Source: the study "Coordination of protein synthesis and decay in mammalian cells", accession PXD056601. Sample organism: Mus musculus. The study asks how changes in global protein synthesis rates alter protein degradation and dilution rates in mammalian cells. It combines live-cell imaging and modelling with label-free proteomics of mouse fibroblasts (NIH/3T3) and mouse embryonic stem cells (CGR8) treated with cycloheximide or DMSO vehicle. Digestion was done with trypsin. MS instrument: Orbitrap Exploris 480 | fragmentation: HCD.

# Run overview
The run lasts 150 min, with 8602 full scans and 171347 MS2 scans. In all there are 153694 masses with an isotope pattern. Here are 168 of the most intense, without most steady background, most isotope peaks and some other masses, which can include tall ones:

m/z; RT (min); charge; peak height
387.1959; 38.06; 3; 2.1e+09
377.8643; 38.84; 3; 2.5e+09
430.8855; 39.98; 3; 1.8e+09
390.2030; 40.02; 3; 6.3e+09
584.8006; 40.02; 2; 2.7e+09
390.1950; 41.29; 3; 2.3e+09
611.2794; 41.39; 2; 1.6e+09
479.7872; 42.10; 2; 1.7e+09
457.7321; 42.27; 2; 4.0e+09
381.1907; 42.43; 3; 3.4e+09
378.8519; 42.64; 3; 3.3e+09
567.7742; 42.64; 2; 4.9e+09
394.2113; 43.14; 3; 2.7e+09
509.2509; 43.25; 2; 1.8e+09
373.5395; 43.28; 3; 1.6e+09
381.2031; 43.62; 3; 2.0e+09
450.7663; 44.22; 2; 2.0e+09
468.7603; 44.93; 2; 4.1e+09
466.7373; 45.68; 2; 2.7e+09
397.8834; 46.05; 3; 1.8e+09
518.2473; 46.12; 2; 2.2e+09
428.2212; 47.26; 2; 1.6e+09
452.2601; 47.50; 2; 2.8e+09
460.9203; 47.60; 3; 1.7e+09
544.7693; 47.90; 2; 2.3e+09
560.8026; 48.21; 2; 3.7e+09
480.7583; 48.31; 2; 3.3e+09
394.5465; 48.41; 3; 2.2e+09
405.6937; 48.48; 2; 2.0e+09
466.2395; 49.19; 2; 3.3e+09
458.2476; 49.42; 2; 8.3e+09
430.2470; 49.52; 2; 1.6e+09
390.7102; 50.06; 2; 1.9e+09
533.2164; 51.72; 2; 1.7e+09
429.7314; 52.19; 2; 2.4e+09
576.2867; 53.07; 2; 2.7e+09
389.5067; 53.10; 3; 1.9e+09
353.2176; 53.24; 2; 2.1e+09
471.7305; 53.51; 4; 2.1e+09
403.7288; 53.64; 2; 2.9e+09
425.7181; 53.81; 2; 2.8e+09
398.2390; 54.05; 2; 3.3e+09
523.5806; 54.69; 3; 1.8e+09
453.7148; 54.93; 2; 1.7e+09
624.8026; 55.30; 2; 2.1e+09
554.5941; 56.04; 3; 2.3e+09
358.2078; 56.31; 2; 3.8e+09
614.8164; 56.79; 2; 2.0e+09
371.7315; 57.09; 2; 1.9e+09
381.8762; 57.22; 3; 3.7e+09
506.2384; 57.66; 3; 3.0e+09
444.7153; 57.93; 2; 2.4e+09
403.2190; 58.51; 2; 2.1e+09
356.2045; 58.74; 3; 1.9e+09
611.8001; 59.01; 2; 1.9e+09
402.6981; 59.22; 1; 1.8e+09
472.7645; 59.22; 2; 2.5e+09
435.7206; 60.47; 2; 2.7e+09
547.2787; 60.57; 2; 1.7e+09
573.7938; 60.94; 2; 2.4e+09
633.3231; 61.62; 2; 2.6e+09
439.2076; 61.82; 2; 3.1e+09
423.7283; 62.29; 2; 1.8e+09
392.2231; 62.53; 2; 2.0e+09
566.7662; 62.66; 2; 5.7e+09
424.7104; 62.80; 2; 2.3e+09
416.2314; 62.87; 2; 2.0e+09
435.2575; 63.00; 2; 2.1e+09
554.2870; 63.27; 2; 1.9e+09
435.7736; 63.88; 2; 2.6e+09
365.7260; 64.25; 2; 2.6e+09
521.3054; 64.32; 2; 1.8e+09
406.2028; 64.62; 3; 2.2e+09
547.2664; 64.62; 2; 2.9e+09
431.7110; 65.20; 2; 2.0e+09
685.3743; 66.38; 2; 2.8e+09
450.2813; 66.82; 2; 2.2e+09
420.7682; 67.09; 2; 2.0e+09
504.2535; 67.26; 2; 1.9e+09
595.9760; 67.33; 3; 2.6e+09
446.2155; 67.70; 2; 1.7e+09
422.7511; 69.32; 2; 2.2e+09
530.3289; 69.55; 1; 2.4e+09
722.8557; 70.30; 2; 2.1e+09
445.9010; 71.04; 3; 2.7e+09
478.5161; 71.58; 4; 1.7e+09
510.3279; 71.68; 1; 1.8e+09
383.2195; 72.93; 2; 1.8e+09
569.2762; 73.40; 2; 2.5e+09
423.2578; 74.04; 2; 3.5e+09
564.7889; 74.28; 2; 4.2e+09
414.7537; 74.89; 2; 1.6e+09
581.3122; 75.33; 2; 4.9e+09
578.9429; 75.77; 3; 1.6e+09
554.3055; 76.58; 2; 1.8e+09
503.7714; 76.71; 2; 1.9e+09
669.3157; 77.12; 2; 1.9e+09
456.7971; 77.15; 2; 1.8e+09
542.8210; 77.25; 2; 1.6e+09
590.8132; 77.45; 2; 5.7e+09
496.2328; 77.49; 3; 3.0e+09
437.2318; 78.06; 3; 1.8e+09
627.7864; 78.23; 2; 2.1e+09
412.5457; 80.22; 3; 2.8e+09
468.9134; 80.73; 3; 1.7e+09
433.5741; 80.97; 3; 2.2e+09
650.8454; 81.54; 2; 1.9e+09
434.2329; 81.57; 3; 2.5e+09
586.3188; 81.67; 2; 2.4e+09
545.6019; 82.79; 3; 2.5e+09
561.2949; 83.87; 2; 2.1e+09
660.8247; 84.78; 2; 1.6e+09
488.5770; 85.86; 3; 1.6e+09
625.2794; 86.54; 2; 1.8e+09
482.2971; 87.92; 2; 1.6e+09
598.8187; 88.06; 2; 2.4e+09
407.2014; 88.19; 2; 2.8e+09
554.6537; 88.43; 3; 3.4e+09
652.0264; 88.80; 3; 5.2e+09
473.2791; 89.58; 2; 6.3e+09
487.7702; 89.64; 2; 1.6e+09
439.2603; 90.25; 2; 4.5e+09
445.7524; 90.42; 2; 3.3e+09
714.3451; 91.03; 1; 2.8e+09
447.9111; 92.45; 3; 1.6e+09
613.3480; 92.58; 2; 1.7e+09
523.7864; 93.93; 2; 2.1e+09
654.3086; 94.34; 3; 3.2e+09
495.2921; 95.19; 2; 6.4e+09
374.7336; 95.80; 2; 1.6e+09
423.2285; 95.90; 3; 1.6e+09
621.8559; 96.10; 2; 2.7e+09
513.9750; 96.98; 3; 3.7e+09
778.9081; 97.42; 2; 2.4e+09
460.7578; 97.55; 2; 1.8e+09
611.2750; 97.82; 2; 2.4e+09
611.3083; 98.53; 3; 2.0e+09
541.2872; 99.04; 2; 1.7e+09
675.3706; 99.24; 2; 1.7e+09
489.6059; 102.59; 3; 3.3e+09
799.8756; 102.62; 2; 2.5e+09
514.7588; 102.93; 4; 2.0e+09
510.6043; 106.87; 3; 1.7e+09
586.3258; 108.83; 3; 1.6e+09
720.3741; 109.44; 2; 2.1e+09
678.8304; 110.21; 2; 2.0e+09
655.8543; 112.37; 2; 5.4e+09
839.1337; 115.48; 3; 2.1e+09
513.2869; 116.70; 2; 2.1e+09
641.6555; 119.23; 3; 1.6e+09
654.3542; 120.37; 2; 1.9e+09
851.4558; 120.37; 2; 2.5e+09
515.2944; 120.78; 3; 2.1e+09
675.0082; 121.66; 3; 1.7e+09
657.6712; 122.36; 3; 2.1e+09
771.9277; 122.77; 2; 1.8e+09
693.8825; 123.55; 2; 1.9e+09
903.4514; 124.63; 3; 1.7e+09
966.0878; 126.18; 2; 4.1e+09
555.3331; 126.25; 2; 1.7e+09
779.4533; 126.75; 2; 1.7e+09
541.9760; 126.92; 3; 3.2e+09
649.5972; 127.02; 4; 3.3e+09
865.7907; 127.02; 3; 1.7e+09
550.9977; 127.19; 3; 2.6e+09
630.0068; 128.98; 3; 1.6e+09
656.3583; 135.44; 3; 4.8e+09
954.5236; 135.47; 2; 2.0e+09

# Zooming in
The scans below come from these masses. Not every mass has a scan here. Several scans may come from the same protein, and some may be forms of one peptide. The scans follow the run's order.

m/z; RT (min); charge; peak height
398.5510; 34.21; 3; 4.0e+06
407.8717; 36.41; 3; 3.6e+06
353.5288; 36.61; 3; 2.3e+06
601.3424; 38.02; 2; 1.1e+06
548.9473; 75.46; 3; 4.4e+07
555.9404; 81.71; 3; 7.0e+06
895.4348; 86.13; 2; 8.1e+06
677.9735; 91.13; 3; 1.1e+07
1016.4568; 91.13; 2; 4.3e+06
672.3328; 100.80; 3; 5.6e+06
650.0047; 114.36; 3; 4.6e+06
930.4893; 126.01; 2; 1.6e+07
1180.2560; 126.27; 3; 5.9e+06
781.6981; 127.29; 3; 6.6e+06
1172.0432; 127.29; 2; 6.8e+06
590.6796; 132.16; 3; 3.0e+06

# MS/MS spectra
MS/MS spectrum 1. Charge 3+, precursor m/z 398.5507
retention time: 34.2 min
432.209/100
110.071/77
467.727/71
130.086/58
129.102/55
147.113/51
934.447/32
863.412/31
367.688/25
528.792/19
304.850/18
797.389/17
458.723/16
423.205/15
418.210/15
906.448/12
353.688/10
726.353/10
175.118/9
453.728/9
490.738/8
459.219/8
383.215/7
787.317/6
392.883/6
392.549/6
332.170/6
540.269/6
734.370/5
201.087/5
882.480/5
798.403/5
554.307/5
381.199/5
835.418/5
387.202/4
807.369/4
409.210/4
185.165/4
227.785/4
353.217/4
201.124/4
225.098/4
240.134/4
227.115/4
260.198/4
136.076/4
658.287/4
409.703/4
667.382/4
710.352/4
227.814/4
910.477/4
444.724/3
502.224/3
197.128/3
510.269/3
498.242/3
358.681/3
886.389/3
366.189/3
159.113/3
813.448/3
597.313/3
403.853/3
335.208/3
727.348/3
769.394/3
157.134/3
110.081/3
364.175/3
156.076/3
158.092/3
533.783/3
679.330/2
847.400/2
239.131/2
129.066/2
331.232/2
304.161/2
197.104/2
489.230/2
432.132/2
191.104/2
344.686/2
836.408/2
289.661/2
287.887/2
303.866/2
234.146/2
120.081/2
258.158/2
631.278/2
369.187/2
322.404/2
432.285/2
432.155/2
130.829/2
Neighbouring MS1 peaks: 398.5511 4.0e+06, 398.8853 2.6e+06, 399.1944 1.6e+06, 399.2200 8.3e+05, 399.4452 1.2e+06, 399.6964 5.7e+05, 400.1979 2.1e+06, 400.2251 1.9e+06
Labelled peaks: y1 (147.113), y2 (260.198), y3 (331.232), y8 (813.448), y10++ (528.792), b2 (225.098), b3 (381.199), b3++ (191.104), b6++ (332.170), b7 (734.370), b7++ (367.688), b8 (863.412), b8++ (432.209), b9 (934.447), b9++ (467.727), y1-H2O (129.102), y1-NH3 (130.086), b3-NH3 (364.175), b7-H2O++ (358.681), b8-H2O++ (423.205), b9-H2O++ (458.723), b9-NH3++ (459.219), a2 (197.104), a8 (835.418), a9 (906.448), p-H2O+++ (392.549), GA internal (129.066), AE internal (201.087), H immonium (110.071), p-H2O+++ iso1 (392.883)
What it could be:
  HSRPQGAEAIK, almost certain

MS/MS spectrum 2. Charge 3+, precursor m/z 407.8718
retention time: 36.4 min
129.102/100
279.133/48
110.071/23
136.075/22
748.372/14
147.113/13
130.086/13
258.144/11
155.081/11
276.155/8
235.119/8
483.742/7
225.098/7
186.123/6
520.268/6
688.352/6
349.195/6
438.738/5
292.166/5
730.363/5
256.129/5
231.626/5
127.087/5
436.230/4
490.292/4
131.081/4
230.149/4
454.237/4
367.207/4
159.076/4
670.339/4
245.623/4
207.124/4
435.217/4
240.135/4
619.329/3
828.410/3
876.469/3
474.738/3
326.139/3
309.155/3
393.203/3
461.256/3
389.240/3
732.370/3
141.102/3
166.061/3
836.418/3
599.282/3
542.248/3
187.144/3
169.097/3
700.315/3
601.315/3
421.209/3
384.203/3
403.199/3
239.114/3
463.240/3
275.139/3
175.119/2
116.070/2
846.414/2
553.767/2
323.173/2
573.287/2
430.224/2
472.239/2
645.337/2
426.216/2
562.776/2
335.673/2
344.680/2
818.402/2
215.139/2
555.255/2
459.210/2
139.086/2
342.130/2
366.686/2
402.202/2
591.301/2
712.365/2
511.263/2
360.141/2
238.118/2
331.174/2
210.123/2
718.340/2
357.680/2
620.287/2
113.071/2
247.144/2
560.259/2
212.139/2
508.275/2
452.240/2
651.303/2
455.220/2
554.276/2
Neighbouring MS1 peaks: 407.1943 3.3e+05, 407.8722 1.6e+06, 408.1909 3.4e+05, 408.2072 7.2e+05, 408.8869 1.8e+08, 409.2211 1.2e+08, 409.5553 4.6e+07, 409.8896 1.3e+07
Labelled peaks: none made
What it could be: no confident match

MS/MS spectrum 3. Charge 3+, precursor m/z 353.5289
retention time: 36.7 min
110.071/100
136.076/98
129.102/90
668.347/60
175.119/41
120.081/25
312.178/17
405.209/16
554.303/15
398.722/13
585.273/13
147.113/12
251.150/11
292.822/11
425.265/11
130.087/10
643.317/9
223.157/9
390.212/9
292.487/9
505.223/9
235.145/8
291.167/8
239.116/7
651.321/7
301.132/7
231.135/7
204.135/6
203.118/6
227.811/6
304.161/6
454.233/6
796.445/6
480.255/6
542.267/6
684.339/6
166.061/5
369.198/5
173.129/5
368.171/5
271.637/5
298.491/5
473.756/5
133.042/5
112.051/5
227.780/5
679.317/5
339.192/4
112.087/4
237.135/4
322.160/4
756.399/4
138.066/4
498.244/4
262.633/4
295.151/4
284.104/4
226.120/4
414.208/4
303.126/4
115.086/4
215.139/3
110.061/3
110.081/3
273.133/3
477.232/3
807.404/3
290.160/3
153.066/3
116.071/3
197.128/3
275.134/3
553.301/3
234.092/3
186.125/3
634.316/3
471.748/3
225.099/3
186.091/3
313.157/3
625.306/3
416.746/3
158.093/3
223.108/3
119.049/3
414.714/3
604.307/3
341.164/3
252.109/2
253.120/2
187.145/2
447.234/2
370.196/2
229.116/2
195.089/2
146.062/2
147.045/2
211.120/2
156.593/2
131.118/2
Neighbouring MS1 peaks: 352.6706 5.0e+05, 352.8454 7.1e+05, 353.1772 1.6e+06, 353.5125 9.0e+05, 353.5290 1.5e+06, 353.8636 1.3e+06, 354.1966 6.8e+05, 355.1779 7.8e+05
Labelled peaks: y1 (175.119), y2 (312.178), y2++ (156.593), y3 (425.265), y4 (554.303), y5 (668.347), y6 (796.445), y6++ (398.722), y7++ (480.255), b5 (634.316), y1-NH3 (158.093), y2-NH3 (295.151), y5-NH3 (651.321), y6-NH3++ (390.212), y7-NH3++ (471.748), a2 (235.145), LH-CO internal (223.157), LH internal (251.150), H immonium (110.071), R-NH3 immonium (112.087), Y immonium (136.076)
What it could be:
  VYKNELHR, almost certain
Further peaks fit a co-eluting peptide: YHLTHTER, 3+, precursor 352.85. Ions: b2 (301.132), y2 (304.161), y3 (405.209), y4 (542.267), y5 (643.317), y6 (756.399)

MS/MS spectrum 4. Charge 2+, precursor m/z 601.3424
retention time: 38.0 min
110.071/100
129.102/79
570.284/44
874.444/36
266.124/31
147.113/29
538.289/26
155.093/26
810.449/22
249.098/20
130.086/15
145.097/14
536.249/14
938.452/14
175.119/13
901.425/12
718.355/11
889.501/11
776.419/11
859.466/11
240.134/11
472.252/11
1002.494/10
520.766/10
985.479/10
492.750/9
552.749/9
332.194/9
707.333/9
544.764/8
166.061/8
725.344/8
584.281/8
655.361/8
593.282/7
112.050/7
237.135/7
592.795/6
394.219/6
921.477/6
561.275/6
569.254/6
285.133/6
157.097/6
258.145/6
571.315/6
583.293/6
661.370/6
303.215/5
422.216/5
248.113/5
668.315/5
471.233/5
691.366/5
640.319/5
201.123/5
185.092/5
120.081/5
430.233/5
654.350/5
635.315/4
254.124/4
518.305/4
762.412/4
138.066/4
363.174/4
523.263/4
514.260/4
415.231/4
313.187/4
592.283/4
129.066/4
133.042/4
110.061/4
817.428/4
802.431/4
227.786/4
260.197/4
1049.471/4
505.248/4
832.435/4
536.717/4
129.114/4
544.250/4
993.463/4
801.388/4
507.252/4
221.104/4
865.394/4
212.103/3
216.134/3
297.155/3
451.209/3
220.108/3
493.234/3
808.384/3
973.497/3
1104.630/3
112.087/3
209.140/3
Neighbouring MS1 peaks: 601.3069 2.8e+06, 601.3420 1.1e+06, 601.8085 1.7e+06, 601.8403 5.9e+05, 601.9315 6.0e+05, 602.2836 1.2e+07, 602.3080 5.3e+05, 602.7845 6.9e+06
Labelled peaks: none made
What it could be: unidentified

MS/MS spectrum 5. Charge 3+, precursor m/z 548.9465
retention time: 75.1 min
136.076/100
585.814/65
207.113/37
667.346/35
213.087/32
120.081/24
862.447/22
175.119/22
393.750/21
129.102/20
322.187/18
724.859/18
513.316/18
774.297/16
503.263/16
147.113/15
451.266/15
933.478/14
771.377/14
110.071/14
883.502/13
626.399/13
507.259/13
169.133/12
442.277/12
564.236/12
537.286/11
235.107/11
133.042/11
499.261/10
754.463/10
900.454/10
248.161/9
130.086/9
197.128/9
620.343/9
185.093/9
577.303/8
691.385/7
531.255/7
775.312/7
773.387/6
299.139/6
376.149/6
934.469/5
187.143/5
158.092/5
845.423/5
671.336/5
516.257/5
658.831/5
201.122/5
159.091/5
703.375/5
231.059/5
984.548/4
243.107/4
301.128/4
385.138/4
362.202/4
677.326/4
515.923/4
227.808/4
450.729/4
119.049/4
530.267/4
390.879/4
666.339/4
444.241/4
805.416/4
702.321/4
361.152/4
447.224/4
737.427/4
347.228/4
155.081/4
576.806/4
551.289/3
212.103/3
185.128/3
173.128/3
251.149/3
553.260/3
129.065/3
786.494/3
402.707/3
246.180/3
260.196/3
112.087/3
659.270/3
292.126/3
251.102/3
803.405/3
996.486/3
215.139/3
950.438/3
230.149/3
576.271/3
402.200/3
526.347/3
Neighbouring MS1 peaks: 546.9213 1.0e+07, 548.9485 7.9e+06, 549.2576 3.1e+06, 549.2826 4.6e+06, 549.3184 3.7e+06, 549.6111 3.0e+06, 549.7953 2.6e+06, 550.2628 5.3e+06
Labelled peaks: y1 (175.119), y7 (786.494), y7++ (393.750), y8++ (451.266), y10++ (537.286), y11++ (585.814), y12++ (667.346), y13++ (724.859), y14++ (773.387), y14+++ (515.923), b2 (197.128), y1-NH3 (158.092), y4-NH3 (526.347), y8-H2O (883.502), y11-H2O++ (576.806), y11-NH3++ (577.303), y12-NH3++ (658.831), a2 (169.133), PDY internal (376.149), PGDD internal (385.138), R-NH3 immonium (112.087), Y immonium (136.076), y14+++ iso1 (516.257)
What it could be:
  VPDYPGDDGSVLVRR, almost certain
Further peaks fit a co-eluting peptide: LTEQLAGPLR, 2+, precursor 549.32. Ions: b2 (215.139), y4 (442.277), y5 (513.316), y6 (626.399), y9 (984.548)

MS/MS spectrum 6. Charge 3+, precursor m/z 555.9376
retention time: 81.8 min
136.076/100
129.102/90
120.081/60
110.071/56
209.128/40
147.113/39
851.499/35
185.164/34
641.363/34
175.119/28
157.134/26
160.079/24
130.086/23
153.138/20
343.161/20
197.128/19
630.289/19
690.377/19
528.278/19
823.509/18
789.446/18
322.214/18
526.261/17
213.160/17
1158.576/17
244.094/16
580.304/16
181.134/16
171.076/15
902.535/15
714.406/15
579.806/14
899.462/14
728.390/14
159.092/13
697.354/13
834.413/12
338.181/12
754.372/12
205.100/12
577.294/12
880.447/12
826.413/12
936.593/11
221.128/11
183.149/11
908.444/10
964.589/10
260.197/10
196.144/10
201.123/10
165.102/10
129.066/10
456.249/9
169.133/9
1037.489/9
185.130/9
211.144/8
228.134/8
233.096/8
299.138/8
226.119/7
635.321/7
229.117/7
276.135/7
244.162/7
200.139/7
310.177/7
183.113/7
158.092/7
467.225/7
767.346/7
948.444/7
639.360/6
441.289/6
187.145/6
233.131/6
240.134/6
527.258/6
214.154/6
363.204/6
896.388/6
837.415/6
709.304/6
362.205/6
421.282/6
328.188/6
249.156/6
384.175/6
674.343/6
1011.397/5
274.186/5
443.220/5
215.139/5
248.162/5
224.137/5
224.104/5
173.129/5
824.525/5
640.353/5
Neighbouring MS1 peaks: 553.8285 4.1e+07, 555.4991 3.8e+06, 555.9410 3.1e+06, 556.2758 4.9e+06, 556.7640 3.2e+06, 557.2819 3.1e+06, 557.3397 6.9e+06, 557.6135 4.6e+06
Labelled peaks: y1 (147.113), y7 (697.354), y8 (834.413), y9 (948.444), y11 (1158.576), y11++ (579.806), b2 (233.096), y1-H2O (129.102), y1-NH3 (130.086), y2-H2O (200.139), y2-NH3 (201.123), y12-NH3++ (635.321), a2 (205.100), H immonium (110.071), F immonium (120.081), y11++ iso1 (580.304)
What it could be:
  MTFQPLNHGFSTSAK, highly likely
Further peaks fit a co-eluting peptide: QIYYSDKYFDEHYEYR, 4+, precursor 555.50. Ions: y1 (175.119), y2 (338.181), y3 (467.225), y4 (630.289), y5 (767.346), y6 (896.388)

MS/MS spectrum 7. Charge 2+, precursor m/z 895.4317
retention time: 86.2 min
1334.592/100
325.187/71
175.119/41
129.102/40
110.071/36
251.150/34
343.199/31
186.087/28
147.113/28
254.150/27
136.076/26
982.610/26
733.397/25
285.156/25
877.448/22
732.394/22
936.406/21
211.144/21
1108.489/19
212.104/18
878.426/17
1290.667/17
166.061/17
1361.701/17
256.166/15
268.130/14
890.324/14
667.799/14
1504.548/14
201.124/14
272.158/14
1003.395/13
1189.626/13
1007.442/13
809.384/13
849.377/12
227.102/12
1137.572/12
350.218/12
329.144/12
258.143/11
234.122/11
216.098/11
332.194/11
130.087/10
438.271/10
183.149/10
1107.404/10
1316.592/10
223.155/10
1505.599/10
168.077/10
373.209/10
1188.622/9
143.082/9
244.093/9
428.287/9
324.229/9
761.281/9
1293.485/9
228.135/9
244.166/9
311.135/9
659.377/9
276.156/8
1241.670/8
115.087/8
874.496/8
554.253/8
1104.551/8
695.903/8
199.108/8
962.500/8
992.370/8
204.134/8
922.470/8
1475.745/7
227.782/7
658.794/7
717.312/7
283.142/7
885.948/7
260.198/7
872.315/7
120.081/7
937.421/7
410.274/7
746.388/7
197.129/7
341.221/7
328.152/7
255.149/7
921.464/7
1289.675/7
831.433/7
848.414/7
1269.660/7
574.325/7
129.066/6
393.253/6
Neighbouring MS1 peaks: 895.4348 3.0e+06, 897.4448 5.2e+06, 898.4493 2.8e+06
Labelled peaks: y1 (147.113), y2 (204.134), y3 (332.194), y5 (574.325), y7 (849.377), y8 (936.406), y9 (1007.442), y10 (1108.489), y12 (1334.592), y12++ (667.799), b2 (143.082), b3 (256.166), b4 (343.199), y1-H2O (129.102), y1-NH3 (130.087), y12-H2O (1316.592), y12-H2O++ (658.794), b4-H2O (325.187), b5-H2O (438.271), a2 (115.087), ALS-H2O internal (254.150), ALS internal (272.158), PET internal (328.152)
What it could be:
  AALSLPETASC[+57.0215]DEIQGK, almost certain

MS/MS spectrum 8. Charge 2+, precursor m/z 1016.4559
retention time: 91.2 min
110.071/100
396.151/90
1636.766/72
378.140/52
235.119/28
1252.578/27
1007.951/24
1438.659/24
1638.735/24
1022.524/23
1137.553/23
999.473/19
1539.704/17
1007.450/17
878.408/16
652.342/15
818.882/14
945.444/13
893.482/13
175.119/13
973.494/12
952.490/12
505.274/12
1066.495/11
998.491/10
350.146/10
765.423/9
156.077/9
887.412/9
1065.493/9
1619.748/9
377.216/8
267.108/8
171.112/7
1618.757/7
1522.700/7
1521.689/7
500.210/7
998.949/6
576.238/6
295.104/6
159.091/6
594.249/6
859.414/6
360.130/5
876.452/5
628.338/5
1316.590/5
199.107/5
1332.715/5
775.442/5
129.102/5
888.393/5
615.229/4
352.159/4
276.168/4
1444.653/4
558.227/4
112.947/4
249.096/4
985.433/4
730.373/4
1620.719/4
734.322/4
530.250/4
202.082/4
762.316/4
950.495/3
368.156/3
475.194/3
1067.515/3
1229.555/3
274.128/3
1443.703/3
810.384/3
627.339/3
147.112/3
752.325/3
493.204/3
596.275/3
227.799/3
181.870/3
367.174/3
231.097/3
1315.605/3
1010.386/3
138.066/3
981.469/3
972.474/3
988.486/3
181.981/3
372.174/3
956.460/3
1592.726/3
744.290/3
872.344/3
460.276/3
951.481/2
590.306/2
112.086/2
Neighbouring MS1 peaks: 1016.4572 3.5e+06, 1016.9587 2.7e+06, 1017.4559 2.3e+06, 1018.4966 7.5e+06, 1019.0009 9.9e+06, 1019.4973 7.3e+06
Labelled peaks: y1 (175.119), y2 (276.168), y3 (377.216), y4 (505.274), y5 (652.342), y6 (765.423), y7 (893.482), y8 (1022.524), y9 (1137.553), y10 (1252.578), y11 (1438.659), y12 (1539.704), y13 (1636.766), y13++ (818.882), y14++ (887.412), b3 (396.151), b4 (493.204), b5 (594.249), b8 (1010.386), y7-NH3 (876.452), y12-H2O (1521.689), y13-H2O (1618.757), y13-NH3 (1619.748), y14-H2O++ (878.408), b3-H2O (378.140), b4-H2O (475.194), b5-H2O (576.238), b6-H2O (762.316), a2 (231.097), a3 (368.156), p-H2O++ (1007.450), p-NH3++ (1007.951), PT-CO internal (171.112), PT internal (199.107), HP internal (235.119), EH-H2O internal (249.096), EH internal (267.108), PTWD internal (500.210), H immonium (110.071), R-NH3 immonium (112.086), W immonium (159.091), y12-H2O iso1 (1522.700)
What it could be:
  EEHPTWDDEQLFQTTR, almost certain

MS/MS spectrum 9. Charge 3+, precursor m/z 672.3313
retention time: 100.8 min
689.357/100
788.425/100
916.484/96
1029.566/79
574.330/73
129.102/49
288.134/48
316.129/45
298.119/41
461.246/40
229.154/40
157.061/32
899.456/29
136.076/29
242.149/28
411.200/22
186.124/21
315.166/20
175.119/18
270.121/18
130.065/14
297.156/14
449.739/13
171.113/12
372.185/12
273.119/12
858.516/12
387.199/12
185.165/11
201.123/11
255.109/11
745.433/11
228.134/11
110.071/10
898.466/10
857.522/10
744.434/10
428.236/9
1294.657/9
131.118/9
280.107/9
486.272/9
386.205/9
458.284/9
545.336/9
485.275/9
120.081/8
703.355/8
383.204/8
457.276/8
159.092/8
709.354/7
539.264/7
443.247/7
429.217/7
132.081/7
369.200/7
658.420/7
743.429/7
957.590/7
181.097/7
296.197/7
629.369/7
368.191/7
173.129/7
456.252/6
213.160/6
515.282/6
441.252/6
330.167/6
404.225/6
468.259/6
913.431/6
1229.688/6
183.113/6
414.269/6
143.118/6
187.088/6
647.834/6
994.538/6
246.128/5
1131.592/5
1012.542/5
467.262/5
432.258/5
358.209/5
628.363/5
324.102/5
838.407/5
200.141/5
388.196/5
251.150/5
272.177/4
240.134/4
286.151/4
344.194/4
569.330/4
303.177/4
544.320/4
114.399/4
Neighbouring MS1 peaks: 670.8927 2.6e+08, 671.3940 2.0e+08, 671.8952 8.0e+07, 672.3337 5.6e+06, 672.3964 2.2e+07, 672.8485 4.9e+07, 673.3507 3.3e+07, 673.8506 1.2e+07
Labelled peaks: y1 (175.119), y4 (432.258), y5 (545.336), y6 (658.420), y10 (1131.592), y11 (1294.657), y11++ (647.834), y12-NH3++ (703.355), a2 (129.102), Y immonium (136.076)
What it could be:
  GVYC[+57.0215]LQYDDDKIISGLR, highly likely
Further peaks fit a co-eluting peptide: EWLQVDLGTQR, 2+, precursor 672.85. Ions: y2 (303.177), b2 (316.129), y3 (404.225), y4 (461.246), y5 (574.330), y6 (689.357), y7 (788.425), y8 (916.484), y9 (1029.566)

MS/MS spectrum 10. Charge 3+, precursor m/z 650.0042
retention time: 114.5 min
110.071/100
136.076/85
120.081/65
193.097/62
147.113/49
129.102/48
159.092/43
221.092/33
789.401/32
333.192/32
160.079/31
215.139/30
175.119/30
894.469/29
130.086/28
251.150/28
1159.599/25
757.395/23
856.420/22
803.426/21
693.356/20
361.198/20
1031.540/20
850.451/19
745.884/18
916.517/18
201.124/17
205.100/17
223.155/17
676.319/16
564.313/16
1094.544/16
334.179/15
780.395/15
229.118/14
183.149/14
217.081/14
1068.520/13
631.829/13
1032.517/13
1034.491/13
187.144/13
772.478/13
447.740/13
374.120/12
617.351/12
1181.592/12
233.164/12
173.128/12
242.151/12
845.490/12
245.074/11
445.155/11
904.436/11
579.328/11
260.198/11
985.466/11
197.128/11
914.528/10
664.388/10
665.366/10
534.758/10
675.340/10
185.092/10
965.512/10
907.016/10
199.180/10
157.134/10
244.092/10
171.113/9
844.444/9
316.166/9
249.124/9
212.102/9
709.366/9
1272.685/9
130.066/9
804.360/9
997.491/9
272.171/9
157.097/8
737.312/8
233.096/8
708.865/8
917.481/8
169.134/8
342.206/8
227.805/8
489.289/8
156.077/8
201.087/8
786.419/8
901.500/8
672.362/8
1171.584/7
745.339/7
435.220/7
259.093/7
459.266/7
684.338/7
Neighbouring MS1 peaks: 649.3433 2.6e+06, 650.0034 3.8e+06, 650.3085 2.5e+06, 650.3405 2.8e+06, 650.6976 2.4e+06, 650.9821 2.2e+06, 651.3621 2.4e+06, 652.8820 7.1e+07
Labelled peaks: y1 (147.113), y2 (333.192), y5 (664.388), y7 (914.528), y12++ (708.865), y13++ (757.395), b2 (221.092), b3 (334.179), b4 (435.220), b10 (1034.491), y1-H2O (129.102), y1-NH3 (130.086), b3-H2O (316.166), a2 (193.097), H immonium (110.071), F immonium (120.081), Y immonium (136.076), W immonium (159.092), y12++ iso1 (709.366)
What it could be:
  GYLTPSSAQEHLFAIWK, almost certain

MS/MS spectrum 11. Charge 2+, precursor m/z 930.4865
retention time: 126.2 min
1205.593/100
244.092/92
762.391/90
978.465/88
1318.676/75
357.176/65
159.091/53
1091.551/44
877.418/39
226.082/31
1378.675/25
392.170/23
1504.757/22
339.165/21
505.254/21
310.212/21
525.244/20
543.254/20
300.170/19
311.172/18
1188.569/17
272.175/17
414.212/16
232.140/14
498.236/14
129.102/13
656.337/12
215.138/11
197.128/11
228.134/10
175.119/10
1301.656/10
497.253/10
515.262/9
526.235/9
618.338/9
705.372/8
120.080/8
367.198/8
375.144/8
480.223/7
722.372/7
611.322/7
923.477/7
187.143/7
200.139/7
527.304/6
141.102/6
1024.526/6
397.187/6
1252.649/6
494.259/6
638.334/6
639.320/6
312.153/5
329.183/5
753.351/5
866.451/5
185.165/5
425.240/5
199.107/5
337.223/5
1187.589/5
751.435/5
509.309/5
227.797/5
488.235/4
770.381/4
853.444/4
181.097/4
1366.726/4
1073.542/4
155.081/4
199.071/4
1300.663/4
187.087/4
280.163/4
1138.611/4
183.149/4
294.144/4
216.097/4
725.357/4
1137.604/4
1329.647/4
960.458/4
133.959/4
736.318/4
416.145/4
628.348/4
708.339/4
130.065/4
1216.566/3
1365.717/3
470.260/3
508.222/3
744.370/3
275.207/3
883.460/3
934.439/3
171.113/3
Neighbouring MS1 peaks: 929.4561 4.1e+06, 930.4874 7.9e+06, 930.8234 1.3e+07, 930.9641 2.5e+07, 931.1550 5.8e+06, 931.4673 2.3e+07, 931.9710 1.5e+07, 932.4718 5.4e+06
Labelled peaks: none made
What it could be: no confident match

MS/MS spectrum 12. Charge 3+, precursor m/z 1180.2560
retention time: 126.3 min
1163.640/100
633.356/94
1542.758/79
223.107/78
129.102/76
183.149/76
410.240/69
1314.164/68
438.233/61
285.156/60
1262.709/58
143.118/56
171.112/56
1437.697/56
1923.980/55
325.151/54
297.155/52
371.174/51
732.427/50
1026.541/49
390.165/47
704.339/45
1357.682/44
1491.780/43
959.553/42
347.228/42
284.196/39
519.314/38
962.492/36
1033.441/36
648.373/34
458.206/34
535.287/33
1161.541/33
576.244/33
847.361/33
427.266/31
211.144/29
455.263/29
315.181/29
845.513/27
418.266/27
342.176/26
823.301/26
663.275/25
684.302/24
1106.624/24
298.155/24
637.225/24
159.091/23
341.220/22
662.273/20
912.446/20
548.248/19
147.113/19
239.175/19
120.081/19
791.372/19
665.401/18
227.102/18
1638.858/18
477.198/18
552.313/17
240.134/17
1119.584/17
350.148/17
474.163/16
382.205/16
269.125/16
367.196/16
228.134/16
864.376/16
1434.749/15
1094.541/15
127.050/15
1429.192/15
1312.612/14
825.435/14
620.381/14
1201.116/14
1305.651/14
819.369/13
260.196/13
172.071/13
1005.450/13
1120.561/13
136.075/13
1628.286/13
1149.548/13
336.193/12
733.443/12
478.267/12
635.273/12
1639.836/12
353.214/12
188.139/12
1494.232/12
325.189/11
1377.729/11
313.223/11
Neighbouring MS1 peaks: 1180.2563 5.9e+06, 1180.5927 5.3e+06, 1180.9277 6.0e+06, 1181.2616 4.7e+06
Labelled peaks: y1 (147.113), y2 (260.196), y3 (347.228), y4 (418.266), y5 (519.314), y6 (633.356), y7 (732.427), y8 (845.513), y9 (959.553), y10 (1106.624), y11 (1163.640), y12 (1262.709), y13 (1377.729), y14 (1434.749), y15 (1491.780), y16 (1638.858), y19 (1923.980), y19++ (962.492), y20++ (1026.541), y21++ (1119.584), y22++ (1201.116), y24++ (1314.164), y25++ (1357.682), y26++ (1437.697), y27++ (1494.232), y28++ (1542.758), y30++ (1628.286), b2 (171.112), b3 (284.196), b4 (341.220), b5 (455.263), b6 (552.313), b7 (665.401), b8 (825.435), y1-H2O (129.102), y24-NH3++ (1305.651), y26-NH3++ (1429.192), b5-NH3 (438.233), b6-NH3 (535.287), b7-NH3 (648.373), a2 (143.118), a4 (313.223), a5 (427.266), GN internal (172.071), PI-CO internal (183.149), PI internal (211.144), PE internal (227.102), NL internal (228.134), GNP internal (269.125), LGN internal (285.156), WK internal (315.181), NPI internal (325.189), YW internal (350.148), PIC[+57.0215] internal (371.174), PEY internal (390.165), PIC[+57.0215]S internal (458.206), C[+57.0215]SPE internal (474.163), SPEY internal (477.198), PEYW internal (576.244), PIC[+57.0215]SPE internal (684.302), PEYWK internal (704.339), F immonium (120.081), Y immonium (136.075), W immonium (159.091)
What it could be:
  GLLGNPIC[+57.0215]SPEYWKPSTFGGDVGFNLVNTASLK, almost certain

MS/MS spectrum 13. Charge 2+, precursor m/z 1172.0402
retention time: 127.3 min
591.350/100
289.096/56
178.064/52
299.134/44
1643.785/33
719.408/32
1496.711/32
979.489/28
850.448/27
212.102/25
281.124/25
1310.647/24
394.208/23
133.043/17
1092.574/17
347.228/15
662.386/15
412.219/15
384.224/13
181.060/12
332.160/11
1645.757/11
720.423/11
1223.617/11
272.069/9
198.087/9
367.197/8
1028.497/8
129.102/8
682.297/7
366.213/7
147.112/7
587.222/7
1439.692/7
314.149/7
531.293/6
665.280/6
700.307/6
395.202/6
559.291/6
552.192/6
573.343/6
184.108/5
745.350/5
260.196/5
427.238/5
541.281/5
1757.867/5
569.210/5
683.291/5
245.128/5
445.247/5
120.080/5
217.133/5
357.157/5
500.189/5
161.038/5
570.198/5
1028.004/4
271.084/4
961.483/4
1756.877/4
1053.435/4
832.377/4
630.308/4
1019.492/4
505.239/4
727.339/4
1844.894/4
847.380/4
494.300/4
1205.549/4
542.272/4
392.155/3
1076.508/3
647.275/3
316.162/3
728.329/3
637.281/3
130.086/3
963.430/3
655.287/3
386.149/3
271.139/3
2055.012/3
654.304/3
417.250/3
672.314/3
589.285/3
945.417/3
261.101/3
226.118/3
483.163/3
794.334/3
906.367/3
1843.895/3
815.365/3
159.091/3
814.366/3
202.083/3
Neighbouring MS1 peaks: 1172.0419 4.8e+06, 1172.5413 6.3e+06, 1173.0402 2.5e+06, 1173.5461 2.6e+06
Labelled peaks: y1 (147.112), y2 (260.196), y3 (347.228), y4 (494.300), y5 (591.350), y6 (662.386), y7 (719.408), y8 (850.448), y9 (979.489), y10 (1092.574), y11 (1223.617), y12 (1310.647), y13 (1439.692), y14 (1496.711), y15 (1643.785), y16 (1756.877), y17 (1843.895), y19++ (1028.004), b2 (289.096), b3 (386.149), b4 (500.189), b5 (587.222), b6 (700.307), b7 (847.380), y1-H2O (129.102), y1-NH3 (130.086), y5-H2O (573.343), y9-H2O (961.483), y19-NH3++ (1019.492), b2-H2O (271.084), b2-NH3 (272.069), b4-NH3 (483.163), b5-H2O (569.210), b5-NH3 (570.198), b6-H2O (682.297), a1 (133.043), a2 (261.101), a6 (672.314), PN-CO internal (184.108), NS internal (202.083), PN internal (212.102), PF-CO internal (217.133), QP internal (226.118), PF internal (245.128), PNS-H2O internal (281.124), PNS internal (299.134), PFS-H2O internal (314.149), PFS internal (332.160), MGAP internal (357.157), PNSI internal (412.219), PFSL internal (445.247), PNSIF internal (559.291), F immonium (120.080), y19++ iso1 (1028.497), y16 iso1 (1757.867), y17 iso1 (1844.894)
What it could be:
  C[+57.0215]QPNSIFGESMIEMGAPFSLK, almost certain

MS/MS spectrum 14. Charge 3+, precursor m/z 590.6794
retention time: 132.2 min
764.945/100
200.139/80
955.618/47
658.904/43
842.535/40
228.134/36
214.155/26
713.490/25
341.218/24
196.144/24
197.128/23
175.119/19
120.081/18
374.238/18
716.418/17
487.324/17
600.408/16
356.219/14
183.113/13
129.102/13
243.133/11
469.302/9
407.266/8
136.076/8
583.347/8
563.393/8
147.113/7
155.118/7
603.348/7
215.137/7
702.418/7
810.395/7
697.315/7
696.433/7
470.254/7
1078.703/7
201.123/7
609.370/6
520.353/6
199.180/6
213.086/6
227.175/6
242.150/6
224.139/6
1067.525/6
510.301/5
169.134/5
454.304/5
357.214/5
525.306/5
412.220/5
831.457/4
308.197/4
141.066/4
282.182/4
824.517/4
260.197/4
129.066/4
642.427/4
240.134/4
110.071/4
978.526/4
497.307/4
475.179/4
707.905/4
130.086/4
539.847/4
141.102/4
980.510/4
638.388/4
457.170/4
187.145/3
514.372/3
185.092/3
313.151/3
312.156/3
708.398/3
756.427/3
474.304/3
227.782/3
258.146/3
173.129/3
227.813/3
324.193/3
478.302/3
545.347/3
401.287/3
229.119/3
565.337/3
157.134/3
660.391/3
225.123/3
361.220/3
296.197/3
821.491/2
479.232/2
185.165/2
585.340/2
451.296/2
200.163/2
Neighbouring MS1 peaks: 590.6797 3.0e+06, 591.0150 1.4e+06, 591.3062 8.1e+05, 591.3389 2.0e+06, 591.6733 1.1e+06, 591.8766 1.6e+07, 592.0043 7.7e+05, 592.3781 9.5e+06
Labelled peaks: none made
What it could be: no confident match

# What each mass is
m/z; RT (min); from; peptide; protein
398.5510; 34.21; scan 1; HSRPQGAEAIK; Polr1a
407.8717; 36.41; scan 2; not assigned; -
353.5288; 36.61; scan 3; VYKNELHR; Mfn2
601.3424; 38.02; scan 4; not assigned; -
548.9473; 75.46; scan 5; VPDYPGDDGSVLVRR; Ptgs1
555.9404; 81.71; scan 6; MTFQPLNHGFSTSAK; Cip2a
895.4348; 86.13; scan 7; AALSLPETASC[+57.0215]DEIQGK; Polr1a
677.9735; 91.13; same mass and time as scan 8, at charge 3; EEHPTWDDEQLFQTTR; Ptgs1
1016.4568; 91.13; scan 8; EEHPTWDDEQLFQTTR; Ptgs1
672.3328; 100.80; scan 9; GVYC[+57.0215]LQYDDDKIISGLR; Fbxw11
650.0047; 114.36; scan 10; GYLTPSSAQEHLFAIWK; Polr1a
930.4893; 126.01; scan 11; not assigned; -
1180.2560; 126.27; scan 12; GLLGNPIC[+57.0215]SPEYWKPSTFGGDVGFNLVNTASLK; Ptgs1
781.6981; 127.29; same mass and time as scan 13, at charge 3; C[+57.0215]QPNSIFGESMIEMGAPFSLK; Ptgs1
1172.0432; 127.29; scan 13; C[+57.0215]QPNSIFGESMIEMGAPFSLK; Ptgs1
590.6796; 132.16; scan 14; not assigned; -

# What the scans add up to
- Scans 1, 7 and 10: 3 peptides of DNA-directed RNA polymerase I subunit RPA1 (Polr1a, O35134). These scans cover residues 261-277, 836-852 and 1486-1496 of its 1717 residues.
- Scans 5, 8, 12 and 13: 4 peptides of Prostaglandin G/H synthase 1 (Ptgs1, P22437). These scans cover residues 320-335, 514-567 and 584-598 of its 602 residues.